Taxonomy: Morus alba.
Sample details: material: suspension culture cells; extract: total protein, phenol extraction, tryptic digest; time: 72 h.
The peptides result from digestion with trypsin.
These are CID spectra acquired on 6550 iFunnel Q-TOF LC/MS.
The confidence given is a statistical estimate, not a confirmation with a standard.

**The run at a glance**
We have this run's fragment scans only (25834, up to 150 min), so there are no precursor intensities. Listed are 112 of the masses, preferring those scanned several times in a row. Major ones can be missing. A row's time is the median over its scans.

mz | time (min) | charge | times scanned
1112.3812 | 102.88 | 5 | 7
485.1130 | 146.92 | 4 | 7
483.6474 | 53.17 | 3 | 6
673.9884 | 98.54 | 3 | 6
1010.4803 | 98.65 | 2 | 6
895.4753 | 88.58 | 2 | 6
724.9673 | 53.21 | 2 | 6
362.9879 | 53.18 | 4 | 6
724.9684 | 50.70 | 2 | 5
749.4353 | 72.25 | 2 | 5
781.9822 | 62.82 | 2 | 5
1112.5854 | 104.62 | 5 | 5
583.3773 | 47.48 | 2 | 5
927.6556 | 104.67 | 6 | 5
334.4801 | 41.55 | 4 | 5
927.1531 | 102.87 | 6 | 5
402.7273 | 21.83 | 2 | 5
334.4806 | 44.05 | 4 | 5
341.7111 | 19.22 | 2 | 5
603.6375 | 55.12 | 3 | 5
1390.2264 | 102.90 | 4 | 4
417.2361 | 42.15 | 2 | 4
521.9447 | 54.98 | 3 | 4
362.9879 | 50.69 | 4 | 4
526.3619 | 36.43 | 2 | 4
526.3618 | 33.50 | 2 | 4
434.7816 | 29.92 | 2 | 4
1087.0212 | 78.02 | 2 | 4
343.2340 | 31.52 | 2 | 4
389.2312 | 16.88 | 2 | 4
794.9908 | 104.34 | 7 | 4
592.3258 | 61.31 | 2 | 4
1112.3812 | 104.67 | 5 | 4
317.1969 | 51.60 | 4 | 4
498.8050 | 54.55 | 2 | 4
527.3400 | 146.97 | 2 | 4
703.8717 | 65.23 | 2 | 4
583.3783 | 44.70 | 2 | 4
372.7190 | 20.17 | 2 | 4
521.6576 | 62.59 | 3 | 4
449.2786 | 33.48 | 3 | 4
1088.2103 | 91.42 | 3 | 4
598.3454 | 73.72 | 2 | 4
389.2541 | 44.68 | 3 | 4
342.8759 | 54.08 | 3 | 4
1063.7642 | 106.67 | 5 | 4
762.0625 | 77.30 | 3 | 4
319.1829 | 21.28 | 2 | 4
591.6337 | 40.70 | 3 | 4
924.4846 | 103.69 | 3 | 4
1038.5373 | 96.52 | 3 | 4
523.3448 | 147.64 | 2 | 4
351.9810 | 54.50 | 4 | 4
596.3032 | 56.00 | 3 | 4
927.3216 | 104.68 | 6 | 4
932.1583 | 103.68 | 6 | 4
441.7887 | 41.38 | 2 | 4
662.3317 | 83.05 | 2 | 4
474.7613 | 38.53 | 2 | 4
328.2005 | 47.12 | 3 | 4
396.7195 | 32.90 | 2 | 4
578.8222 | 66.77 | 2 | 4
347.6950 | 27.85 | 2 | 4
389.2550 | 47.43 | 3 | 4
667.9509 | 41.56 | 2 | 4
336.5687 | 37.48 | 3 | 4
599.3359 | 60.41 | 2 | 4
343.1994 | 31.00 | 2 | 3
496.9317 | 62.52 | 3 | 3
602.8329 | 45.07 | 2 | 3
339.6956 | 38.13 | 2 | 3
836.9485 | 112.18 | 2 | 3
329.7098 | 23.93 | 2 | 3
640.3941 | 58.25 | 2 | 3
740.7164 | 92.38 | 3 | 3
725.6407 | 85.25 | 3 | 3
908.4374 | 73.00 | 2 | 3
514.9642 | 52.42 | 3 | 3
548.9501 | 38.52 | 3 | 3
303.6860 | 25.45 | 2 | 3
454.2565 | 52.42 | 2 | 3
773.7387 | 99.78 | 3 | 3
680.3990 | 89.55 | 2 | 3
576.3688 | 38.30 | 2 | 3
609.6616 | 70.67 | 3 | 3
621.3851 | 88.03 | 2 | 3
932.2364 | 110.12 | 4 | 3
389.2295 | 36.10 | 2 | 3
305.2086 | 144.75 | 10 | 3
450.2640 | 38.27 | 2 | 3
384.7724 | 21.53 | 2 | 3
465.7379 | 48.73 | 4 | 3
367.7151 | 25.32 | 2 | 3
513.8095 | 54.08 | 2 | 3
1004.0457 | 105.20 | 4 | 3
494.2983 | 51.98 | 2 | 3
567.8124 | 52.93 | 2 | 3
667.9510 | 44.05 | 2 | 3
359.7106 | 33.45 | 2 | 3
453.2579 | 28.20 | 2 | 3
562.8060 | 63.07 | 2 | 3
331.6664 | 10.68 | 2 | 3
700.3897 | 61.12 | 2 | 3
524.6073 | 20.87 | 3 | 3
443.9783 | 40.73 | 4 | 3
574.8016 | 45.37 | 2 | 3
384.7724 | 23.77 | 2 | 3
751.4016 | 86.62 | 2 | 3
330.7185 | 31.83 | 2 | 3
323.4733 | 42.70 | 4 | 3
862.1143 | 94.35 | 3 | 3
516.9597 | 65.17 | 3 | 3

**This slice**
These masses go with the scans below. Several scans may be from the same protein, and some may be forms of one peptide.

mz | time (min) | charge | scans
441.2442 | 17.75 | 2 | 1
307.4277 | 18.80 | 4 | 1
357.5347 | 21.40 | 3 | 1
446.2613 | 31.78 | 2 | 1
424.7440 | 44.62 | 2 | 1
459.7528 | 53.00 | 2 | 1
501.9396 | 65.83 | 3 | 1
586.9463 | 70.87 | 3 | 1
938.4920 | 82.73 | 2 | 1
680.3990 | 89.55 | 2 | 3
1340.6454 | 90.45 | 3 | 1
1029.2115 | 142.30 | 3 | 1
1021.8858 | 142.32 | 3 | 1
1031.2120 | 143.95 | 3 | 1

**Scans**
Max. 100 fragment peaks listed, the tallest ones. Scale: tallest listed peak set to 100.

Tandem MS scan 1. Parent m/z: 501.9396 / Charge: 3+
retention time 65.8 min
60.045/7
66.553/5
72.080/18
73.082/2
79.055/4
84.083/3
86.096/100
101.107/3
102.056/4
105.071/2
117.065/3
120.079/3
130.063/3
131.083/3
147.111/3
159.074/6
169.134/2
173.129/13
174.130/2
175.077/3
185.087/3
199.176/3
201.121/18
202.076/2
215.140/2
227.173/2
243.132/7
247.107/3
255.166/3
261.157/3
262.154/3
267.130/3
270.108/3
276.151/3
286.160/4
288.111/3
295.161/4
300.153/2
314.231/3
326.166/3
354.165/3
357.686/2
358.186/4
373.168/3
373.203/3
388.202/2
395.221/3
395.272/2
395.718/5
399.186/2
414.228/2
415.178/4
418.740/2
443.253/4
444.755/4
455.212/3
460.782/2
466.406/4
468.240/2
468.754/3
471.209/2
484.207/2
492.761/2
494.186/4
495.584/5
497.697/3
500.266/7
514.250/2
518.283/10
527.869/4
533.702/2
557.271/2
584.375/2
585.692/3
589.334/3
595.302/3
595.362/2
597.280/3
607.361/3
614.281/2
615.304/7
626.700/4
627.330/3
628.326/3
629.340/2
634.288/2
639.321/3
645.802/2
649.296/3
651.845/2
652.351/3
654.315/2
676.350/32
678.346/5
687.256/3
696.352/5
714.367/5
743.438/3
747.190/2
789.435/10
Proposed peptide: no peptide assigned

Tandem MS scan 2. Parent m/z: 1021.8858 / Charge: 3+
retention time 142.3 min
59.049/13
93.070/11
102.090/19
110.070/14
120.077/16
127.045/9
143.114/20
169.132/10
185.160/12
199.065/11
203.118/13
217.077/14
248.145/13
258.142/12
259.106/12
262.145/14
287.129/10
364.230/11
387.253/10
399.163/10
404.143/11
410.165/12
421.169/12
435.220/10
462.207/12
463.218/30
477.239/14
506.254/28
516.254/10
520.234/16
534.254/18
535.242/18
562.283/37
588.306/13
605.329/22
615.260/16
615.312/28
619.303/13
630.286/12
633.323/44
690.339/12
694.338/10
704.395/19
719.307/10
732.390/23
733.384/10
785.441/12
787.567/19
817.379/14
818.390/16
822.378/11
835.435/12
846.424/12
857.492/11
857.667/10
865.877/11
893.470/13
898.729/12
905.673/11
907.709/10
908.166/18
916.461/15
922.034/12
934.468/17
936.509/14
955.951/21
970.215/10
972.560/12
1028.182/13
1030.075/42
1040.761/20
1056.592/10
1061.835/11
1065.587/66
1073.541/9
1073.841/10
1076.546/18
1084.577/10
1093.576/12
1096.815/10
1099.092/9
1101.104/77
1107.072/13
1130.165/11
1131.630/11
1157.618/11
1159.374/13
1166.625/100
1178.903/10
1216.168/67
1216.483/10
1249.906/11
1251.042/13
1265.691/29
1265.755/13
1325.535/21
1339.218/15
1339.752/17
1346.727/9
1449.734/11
Proposed peptide: GISEFVVMAADTEPLEILLHLPLLAEDK [0.90]
Source protein: a variant or close relative of NHP2-like protein 1 (L484_008494, W9SVL6, Morus notabilis)
Annotated peaks: 110.07 imm. H, 258.14 b3, 463.22 SEFV internal, 534.25 b5, 605.33 a6, 615.31 b6-H2O, 633.32 b6, 704.40 a7, 732.39 b7, 785.44 y7, 916.46 b9-H2O, 922.03 y16 2+, 934.47 b9, 972.56 y17 2+, 1030.08 y18 2+, 1056.59 y19-H2O 2+, 1065.59 y19 2+, 1101.10 y20 2+, 1131.63 y10-NH3, 1157.62 y21-H2O 2+, 1166.63 y21 2+, 1216.17 y22 2+, 1265.69 y23 2+, 1339.22 y24 2+

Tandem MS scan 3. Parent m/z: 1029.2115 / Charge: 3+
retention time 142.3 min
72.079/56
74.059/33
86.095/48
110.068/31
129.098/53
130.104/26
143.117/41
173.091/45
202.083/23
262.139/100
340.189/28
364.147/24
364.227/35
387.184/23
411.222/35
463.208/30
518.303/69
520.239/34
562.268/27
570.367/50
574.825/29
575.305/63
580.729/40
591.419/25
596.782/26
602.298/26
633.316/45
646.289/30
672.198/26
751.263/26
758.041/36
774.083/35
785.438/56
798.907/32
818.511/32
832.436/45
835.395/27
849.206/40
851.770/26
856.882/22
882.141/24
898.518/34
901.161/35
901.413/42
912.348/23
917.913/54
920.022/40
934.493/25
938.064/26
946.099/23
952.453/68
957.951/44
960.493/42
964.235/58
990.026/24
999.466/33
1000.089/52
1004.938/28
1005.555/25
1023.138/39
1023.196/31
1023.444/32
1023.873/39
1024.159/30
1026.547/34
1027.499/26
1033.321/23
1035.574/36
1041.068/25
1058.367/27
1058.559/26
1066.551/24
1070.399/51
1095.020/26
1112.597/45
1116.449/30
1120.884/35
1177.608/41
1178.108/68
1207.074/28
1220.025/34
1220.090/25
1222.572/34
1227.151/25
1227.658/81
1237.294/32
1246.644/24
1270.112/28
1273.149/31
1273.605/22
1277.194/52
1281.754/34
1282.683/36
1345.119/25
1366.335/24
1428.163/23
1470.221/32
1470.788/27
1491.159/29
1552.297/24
Proposed peptide: GISEFVVMAADTEPLEILLHLPLLAEDK + a sodium ion in place of a proton (+21.982 Da) (site open) [0.40]; something else [0.60]
Source protein: a variant or close relative of NHP2-like protein 1 (L484_008494, W9SVL6, Morus notabilis), if the peptide is right
Annotated peaks: 72.08 imm. V, 74.06 y1 2+, 86.10 imm. L/I, 143.12 a2, 262.14 y2, 364.15 SEF internal, 387.18 b4, 518.30 y9 2+, 575.31 y5, 633.32 b6, 785.44 y7, 898.52 y8, 1023.20 precursor-H2O 3+, 1035.57 y9, 1041.07 y18 2+, 1177.61 y21 2+, 1178.11 y21 2+ 13C, 1227.15 y22 2+

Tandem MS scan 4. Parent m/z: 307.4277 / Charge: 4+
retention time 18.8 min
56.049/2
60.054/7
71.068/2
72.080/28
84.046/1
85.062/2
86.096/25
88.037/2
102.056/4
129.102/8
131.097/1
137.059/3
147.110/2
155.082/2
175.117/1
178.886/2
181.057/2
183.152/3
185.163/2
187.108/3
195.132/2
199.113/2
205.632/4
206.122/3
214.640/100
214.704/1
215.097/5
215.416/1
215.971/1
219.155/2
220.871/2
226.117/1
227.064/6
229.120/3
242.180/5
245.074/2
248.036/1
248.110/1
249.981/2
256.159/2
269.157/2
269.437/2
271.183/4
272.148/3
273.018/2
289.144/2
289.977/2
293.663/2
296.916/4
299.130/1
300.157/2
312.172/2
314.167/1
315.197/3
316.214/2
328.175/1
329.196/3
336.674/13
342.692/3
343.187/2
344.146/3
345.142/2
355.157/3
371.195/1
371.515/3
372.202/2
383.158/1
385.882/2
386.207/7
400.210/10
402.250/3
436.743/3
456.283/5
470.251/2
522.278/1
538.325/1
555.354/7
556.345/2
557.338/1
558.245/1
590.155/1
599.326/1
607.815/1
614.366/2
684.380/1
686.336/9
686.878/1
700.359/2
Proposed peptide: IKDVVEDPRR [0.90]
Source protein: dihydrolipoyllysine-residue succinyltransferase (L484_011938, W9R4B7, Morus notabilis)
Annotated peaks: 72.08 imm. V, 86.10 imm. L/I, 102.06 imm. E, 175.12 y1, 214.64 y3 2+, 227.06 ED-H2O internal, 245.07 ED internal, 336.67 y5 2+, 344.15 VED internal, 386.21 y6 2+, 400.21 b7 2+, 456.28 b4, 538.33 b5-NH3, 555.35 b5, 684.38 b6

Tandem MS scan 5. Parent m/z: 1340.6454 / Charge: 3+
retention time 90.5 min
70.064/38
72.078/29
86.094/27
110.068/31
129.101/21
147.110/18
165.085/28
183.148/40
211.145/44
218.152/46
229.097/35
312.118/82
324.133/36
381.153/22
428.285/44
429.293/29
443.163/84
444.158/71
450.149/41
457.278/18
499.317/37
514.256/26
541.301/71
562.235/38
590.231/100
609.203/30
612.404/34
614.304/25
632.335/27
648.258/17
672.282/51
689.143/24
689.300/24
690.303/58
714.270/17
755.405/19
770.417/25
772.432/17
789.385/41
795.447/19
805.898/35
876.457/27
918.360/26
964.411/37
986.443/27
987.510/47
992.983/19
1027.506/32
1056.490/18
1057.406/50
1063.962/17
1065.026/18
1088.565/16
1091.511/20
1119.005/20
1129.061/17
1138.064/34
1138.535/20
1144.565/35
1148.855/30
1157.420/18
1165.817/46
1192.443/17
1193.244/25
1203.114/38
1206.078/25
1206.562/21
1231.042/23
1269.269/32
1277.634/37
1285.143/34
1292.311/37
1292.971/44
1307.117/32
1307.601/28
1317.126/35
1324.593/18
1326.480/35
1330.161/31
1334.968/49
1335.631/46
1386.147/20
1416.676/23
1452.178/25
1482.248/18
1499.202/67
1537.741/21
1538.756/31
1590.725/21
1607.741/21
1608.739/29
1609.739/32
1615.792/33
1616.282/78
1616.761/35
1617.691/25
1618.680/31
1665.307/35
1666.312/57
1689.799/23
Proposed peptide: DAPMFEVGVNEHEYKPELDIVSNASC[+57.0215]TTNC[+57.0215]LAPLAK [0.40]; something else [0.60]
Annotated peaks: 70.06 imm. P, 72.08 imm. V, 86.09 imm. L/I, 110.07 imm. H, 129.10 y1-H2O, 147.11 y1, 218.15 y2, 428.29 y4, 499.32 y5, 562.24 b5, 612.40 y6, 755.41 y7-NH3, 772.43 y7, 987.51 y9, 1088.57 y10, 1129.06 y21-NH3 2+, 1307.60 b23 2+, 1334.97 precursor-NH3 3+, 1335.63 y12, 1537.74 y27 2+, 1590.73 y15-NH3, 1607.74 y15, 1608.74 y15 13C, 1609.74 y15 13C2, 1615.79 y29 2+, 1616.28 y29 2+ 13C, 1618.68 b14, 1665.31 y30 2+, 1689.80 y16-NH3

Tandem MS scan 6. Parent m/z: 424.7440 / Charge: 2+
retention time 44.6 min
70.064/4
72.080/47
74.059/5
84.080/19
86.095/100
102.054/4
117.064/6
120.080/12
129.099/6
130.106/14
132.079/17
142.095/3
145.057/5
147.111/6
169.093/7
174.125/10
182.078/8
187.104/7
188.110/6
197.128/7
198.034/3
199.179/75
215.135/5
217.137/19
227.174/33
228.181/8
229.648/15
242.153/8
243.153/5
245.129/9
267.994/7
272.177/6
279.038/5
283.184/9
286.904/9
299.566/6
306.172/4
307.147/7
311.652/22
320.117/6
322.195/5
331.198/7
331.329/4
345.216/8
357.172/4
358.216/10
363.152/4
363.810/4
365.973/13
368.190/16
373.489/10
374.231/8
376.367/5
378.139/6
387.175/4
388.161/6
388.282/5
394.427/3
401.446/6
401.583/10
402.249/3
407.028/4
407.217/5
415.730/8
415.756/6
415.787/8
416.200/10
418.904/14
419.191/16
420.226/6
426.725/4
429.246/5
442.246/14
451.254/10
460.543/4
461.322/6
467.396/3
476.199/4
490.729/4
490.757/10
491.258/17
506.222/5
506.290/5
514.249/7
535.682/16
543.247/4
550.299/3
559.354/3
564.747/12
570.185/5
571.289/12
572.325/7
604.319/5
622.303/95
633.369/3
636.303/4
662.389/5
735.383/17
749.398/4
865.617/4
Proposed peptide: LLMAIC[+57.0215]K [0.90]
Source protein: glucuronokinase (L484_020582, W9S8V0, Morus notabilis)
Annotated peaks: 84.08 imm. K-NH3, 86.10 imm. L/I, 147.11 y1, 199.18 a2, 227.17 b2, 307.15 y2, 311.65 y5 2+, 358.22 b3, 368.19 y6 2+, 415.73 precursor-H2O 2+, 420.23 y3, 429.25 b4, 476.20 MAIC[+57.0215] internal, 491.26 y4, 622.30 y5, 735.38 y6

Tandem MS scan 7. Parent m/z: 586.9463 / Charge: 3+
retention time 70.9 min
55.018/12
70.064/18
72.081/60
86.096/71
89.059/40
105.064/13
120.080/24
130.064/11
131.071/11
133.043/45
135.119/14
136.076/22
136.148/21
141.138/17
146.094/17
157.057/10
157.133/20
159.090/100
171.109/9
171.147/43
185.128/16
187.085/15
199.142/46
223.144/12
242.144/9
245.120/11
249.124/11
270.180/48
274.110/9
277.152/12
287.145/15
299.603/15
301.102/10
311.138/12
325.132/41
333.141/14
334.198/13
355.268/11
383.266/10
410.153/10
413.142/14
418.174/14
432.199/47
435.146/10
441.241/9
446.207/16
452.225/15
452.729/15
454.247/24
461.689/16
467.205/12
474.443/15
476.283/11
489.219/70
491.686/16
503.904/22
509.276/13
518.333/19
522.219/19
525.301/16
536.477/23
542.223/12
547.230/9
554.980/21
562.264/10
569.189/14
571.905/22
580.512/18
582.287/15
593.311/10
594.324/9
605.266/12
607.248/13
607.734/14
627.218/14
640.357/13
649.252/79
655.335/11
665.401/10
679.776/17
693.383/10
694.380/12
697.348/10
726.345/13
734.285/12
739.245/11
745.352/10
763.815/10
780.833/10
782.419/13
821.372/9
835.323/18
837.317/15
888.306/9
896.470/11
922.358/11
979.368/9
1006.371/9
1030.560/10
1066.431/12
Proposed peptide: VVAIYFSGSWC[+57.0215]GPC[+57.0215]R [0.90]
Source protein: protein-disulfide reductase (L484_027762, W9S1Q2, Morus notabilis)
Annotated peaks: 70.06 imm. P, 72.08 imm. V, 86.10 imm. L/I, 120.08 imm. F, 133.04 imm. C(cam), 136.08 imm. Y, 157.13 AI-CO internal, 159.09 imm. W, 171.15 a2, 185.13 AI internal, 199.14 b2, 245.12 y4 2+, 270.18 b3, 277.15 IY internal, 311.14 YF internal, 325.13 y5 2+, 355.27 a4, 383.27 b4, 418.17 y6 2+, 432.20 y3, 461.69 y7 2+, 489.22 y4, 607.25 y10 2+, 649.25 y5, 679.78 y11-H2O 2+, 780.83 y13 2+, 821.37 y14-H2O 2+, 835.32 y6, 922.36 y7, 979.37 y8, 1066.43 y9

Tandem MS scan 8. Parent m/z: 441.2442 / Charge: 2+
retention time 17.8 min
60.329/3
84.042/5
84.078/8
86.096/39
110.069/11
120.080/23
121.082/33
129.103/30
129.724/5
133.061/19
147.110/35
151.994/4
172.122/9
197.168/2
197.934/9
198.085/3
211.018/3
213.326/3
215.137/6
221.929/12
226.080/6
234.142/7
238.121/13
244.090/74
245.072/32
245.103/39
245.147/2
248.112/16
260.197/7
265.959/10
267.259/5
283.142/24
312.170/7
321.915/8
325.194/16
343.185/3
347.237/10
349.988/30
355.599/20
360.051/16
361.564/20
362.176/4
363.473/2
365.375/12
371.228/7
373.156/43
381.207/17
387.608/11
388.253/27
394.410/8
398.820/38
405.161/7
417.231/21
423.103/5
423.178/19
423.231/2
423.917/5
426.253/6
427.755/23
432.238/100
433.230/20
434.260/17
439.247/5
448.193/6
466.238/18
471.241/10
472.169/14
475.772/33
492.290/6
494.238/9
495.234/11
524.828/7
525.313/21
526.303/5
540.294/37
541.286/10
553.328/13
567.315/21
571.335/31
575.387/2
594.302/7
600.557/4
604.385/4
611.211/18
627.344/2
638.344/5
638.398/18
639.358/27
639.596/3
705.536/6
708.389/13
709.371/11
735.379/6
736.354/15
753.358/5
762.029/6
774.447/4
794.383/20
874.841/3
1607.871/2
Proposed peptide: [+27.9949]-SQIHQLK [0.65]; S[+27.9949]QIHQLK [0.20]; something else [0.15]
Positional isomers that this scan does not fully resolve.
Source protein: NHP2-like protein 1 (L484_008494, W9SVL6, Morus notabilis)
Annotated peaks for the leading candidate: 86.10 imm. L/I, 110.07 imm. H, 129.10 y1-H2O, 147.11 y1, 226.08 b2-H2O, 244.09 b2, 260.20 y2, 371.23 y3-NH3, 388.25 y3, 432.24 precursor-H2O 2+, 466.24 a4, 492.29 IHQL internal, 494.24 b4, 525.31 y4, 638.40 y5, 735.38 b6

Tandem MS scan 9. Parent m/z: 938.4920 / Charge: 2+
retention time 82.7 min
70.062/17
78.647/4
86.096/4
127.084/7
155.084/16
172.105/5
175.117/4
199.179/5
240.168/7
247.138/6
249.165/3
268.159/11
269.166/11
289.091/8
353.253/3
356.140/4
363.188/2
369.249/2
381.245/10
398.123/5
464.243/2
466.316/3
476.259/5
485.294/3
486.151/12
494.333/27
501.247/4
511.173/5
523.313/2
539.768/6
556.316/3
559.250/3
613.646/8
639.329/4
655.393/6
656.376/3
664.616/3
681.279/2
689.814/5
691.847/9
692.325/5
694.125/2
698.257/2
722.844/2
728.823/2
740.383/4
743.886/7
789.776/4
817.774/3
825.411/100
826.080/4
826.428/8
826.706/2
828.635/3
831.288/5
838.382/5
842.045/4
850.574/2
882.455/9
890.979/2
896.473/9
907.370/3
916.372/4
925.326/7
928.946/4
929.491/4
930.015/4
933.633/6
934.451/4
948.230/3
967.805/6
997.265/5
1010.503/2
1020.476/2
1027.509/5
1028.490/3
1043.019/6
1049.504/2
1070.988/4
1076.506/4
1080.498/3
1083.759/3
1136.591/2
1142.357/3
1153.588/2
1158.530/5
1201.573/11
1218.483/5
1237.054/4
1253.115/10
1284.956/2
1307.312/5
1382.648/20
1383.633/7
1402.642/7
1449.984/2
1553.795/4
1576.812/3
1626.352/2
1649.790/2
Proposed peptide: LLPGLPEEMGVTYLDTK [0.99]
Source protein: UDP-glycosyltransferase 73C2 (L484_022840, W9STY4, Morus notabilis)
Annotated peaks: 70.06 imm. P, 86.10 imm. L/I, 199.18 a2, 353.25 a4, 363.19 y3, 381.25 b4, 494.33 b5, 639.33 y5, 740.38 y6, 825.41 y15 2+, 896.47 y8, 929.49 precursor-H2O 2+, 1010.50 y9-NH3, 1027.51 y9, 1136.59 b11, 1382.65 y12, 1649.79 y15

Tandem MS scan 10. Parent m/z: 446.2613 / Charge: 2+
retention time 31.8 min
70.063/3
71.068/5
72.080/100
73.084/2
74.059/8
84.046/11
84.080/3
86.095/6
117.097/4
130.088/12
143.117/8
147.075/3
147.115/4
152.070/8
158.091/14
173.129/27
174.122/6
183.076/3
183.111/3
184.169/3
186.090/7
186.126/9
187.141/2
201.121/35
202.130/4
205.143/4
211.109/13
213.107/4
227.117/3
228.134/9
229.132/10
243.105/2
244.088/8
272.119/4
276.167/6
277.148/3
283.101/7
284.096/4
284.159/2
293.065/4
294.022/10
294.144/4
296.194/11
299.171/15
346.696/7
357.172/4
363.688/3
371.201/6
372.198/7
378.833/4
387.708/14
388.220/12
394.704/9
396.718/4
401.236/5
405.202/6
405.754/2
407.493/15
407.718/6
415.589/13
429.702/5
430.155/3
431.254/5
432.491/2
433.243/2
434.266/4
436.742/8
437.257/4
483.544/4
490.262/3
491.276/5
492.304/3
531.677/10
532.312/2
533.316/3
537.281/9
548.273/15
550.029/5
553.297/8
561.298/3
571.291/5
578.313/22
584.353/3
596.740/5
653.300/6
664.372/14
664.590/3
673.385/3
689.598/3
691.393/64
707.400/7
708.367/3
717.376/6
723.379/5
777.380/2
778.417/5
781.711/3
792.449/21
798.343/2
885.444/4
Proposed peptide: VTISSLSGK [0.95]
Source protein: protein-disulfide reductase (L484_027762, W9S1Q2, Morus notabilis)
Annotated peaks: 72.08 imm. V, 73.08 imm. V 13C, 74.06 imm. T, 84.08 imm. K-NH3, 86.10 imm. L/I, 130.09 y1-NH3, 147.12 y1, 173.13 a2, 183.11 b2-H2O, 201.12 b2, 296.19 b3-H2O, 388.22 y8-NH3 2+, 396.72 y8 2+, 401.24 b4, 437.26 precursor-H2O 2+, 491.28 y5, 561.30 y6-NH3, 578.31 y6, 673.39 y7-H2O, 691.39 y7, 792.45 y8

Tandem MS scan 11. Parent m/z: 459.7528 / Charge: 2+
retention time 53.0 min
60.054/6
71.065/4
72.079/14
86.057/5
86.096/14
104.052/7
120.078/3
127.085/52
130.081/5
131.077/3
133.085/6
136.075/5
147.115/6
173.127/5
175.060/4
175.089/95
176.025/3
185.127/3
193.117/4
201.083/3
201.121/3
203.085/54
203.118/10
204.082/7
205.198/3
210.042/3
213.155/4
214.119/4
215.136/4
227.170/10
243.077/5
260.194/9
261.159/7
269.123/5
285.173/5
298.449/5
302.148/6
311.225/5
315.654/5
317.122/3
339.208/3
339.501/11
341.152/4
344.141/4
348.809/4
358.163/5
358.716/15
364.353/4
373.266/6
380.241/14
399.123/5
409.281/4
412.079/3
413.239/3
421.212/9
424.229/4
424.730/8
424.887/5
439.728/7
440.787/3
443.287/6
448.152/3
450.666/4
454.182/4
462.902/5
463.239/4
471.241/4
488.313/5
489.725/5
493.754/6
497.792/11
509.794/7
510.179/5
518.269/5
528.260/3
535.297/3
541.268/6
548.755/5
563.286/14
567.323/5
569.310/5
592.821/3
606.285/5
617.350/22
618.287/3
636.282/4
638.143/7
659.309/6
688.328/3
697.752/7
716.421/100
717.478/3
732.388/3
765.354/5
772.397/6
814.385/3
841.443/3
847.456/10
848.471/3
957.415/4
Proposed peptide: AMVEN[+0.9840]LLK [0.95]
Source protein: Putative rhamnose biosynthetic enzyme 1 (L484_023138, W9S961, Morus notabilis)
Annotated peaks: 72.08 imm. V, 86.10 imm. L/I, 104.05 imm. M, 147.12 y1, 175.09 a2, 203.09 b2, 260.19 y2, 302.15 b3, 358.16 EN[+0.9840]L internal, 358.72 y6 2+, 424.23 y7 2+, 488.31 y4, 617.35 y5, 659.31 b6, 716.42 y6, 772.40 b7, 847.46 y7

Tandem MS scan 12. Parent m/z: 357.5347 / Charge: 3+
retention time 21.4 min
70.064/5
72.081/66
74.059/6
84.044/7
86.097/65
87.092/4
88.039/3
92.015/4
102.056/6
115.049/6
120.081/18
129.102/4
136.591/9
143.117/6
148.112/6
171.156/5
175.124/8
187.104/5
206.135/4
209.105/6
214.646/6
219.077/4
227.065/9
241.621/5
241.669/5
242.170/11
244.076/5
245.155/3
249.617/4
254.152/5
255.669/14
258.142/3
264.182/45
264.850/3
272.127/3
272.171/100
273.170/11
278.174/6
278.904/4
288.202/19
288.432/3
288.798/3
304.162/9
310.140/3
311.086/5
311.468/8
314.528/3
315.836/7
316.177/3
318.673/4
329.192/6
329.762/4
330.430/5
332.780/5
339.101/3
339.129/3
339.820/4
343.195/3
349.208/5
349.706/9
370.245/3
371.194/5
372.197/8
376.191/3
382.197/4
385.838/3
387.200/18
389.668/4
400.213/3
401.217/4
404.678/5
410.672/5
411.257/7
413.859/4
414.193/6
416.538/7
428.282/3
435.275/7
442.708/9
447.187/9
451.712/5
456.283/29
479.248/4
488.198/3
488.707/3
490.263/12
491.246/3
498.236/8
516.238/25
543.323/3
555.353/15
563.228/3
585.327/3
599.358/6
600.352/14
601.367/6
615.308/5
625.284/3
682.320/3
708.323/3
Against scan 4, this peptide measures about 156.10 Da lighter. Recurring here: scan 4's b4, b5 and b7 2+. Shifted by that mass, divided by the ion's charge: that scan's y3 2+ to 136.59 (y2 2+ here).
Proposed peptide: IKDVVEDPR [0.95]
Source protein: dihydrolipoyllysine-residue succinyltransferase (L484_011938, W9R4B7, Morus notabilis)
Annotated peaks: 70.06 imm. P, 72.08 imm. V, 84.04 imm. E-H2O, 86.10 imm. L/I, 88.04 imm. D, 102.06 imm. E, 136.59 y2 2+, 249.62 y4-H2O 2+, 272.17 y2, 278.17 b5 2+, 343.20 KDV internal, 387.20 y3, 400.21 b7 2+, 456.28 b4, 479.25 y8 2+, 498.24 y4-H2O, 516.24 y4, 555.35 b5, 615.31 y5

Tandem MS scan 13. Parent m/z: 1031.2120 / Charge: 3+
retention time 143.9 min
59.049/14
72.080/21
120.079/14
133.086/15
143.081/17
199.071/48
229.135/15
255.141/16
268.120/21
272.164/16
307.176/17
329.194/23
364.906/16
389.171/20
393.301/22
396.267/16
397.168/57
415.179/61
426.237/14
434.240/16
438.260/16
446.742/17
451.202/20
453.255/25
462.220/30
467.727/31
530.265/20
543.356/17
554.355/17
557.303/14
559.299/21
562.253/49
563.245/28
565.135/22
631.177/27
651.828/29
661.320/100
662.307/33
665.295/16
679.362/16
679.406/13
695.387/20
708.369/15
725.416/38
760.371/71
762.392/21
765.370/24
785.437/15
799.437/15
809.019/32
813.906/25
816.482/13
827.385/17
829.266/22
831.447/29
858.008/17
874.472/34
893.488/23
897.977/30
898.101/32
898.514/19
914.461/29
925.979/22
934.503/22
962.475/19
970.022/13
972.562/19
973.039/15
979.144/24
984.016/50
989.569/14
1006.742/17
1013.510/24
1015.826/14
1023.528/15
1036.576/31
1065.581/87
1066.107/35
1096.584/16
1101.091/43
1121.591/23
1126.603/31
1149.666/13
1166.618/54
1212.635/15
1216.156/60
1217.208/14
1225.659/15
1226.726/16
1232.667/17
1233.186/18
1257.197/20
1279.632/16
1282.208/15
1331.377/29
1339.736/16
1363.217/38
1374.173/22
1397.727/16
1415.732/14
Proposed peptide: [+27.9949]-GISEFVVMAADTEPLEILLHLPLLAEDK [0.35]; something else [0.65]
Source protein: a variant or close relative of NHP2-like protein 1 (L484_008494, W9SVL6, Morus notabilis), if the peptide is right
Annotated peaks: 72.08 imm. V, 120.08 imm. F, 397.17 b4-H2O, 415.18 b4, 462.22 y4, 557.30 y5-H2O, 562.25 b5, 661.32 b6, 679.41 y12-NH3 2+, 785.44 y7, 898.51 y8, 962.48 b9, 972.56 y17 2+, 1065.58 y19 2+, 1101.09 y20 2+, 1166.62 y21 2+, 1216.16 y22 2+, 1257.20 y23-NH3 2+, 1415.73 b26 2+

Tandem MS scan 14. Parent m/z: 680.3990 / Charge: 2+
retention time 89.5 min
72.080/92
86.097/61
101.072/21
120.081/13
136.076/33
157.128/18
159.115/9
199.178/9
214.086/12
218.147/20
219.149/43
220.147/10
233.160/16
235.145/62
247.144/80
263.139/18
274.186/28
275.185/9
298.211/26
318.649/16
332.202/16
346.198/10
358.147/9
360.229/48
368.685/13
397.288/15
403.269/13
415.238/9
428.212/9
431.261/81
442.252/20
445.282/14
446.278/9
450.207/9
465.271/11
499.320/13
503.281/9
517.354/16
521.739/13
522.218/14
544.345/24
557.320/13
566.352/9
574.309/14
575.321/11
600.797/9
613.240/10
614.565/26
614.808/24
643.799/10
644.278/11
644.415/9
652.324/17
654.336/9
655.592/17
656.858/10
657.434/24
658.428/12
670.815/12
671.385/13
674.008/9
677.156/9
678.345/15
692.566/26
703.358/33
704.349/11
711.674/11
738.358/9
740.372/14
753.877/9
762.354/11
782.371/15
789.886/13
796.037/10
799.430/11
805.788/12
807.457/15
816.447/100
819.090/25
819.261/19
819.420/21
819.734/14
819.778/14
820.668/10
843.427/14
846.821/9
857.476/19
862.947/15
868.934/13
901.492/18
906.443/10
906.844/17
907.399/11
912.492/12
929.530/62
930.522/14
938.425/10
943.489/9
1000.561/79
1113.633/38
Proposed peptide: VFLAIIEDLQAK [0.99]
Source protein: Pectin acetylesterase (L484_021346, W9SIN9, Morus notabilis)
Annotated peaks: 72.08 imm. V, 86.10 imm. L/I, 120.08 imm. F, 218.15 y2, 219.15 a2, 247.14 b2, 298.21 LAI internal, 360.23 b3, 403.27 a4, 428.21 DLQA internal, 431.26 b4, 465.27 y8 2+, 544.35 b5, 557.32 y10 2+, 574.31 y5, 657.43 b6, 671.39 precursor-H2O 2+, 703.36 y6, 799.43 y7-NH3, 816.45 y7, 901.49 b8, 912.49 y8-NH3, 929.53 y8, 1000.56 y9, 1113.63 y10

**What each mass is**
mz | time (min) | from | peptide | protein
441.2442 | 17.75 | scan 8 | [+27.9949]-SQIHQLK (site uncertain) | NHP2-like protein 1 (W9SVL6)
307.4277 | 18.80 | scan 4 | IKDVVEDPRR | dihydrolipoyllysine-residue succinyltransferase (W9R4B7)
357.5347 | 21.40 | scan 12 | IKDVVEDPR | dihydrolipoyllysine-residue succinyltransferase (W9R4B7)
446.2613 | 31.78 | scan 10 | VTISSLSGK | protein-disulfide reductase (W9S1Q2)
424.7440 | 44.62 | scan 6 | LLMAIC[+57.0215]K | glucuronokinase (W9S8V0)
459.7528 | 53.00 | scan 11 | AMVEN[+0.9840]LLK | Putative rhamnose biosynthetic enzyme 1 (W9S961)
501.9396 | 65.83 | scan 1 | unknown | -
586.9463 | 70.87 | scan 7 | VVAIYFSGSWC[+57.0215]GPC[+57.0215]R | protein-disulfide reductase (W9S1Q2)
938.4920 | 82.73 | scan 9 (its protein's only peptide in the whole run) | LLPGLPEEMGVTYLDTK | UDP-glycosyltransferase 73C2 (W9STY4) (rests on one peptide)
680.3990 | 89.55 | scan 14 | VFLAIIEDLQAK | Pectin acetylesterase (W9SIN9)
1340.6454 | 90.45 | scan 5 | DAPMFEVGVNEHEYKPELDIVSNASC[+57.0215]TTNC[+57.0215]LAPLAK (only a guess) | -
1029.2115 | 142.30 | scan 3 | GISEFVVMAADTEPLEILLHLPLLAEDK + a sodium ion in place of a proton (+21.982 Da) (site open) (only a guess) | a variant or close relative of NHP2-like protein 1 (W9SVL6), if the peptide is right
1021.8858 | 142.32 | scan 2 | GISEFVVMAADTEPLEILLHLPLLAEDK | a variant or close relative of NHP2-like protein 1 (W9SVL6)
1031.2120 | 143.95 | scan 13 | [+27.9949]-GISEFVVMAADTEPLEILLHLPLLAEDK (only a guess) | a variant or close relative of NHP2-like protein 1 (W9SVL6), if the peptide is right

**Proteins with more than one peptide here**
- Scans 2 and 8: 2 peptides of NHP2-like protein 1 (L484_008494, W9SVL6, Morus notabilis) or of its close relatives. Scans 3 and 13 may belong here too.
- Scans 4 and 12: 2 peptides of dihydrolipoyllysine-residue succinyltransferase (L484_011938, W9R4B7, Morus notabilis). These scans cover residues 410-419 of its 424 residues.
- Scans 7 and 10: 2 peptides of protein-disulfide reductase (L484_027762, W9S1Q2, Morus notabilis). These scans cover residues 33-56 of its 568 residues.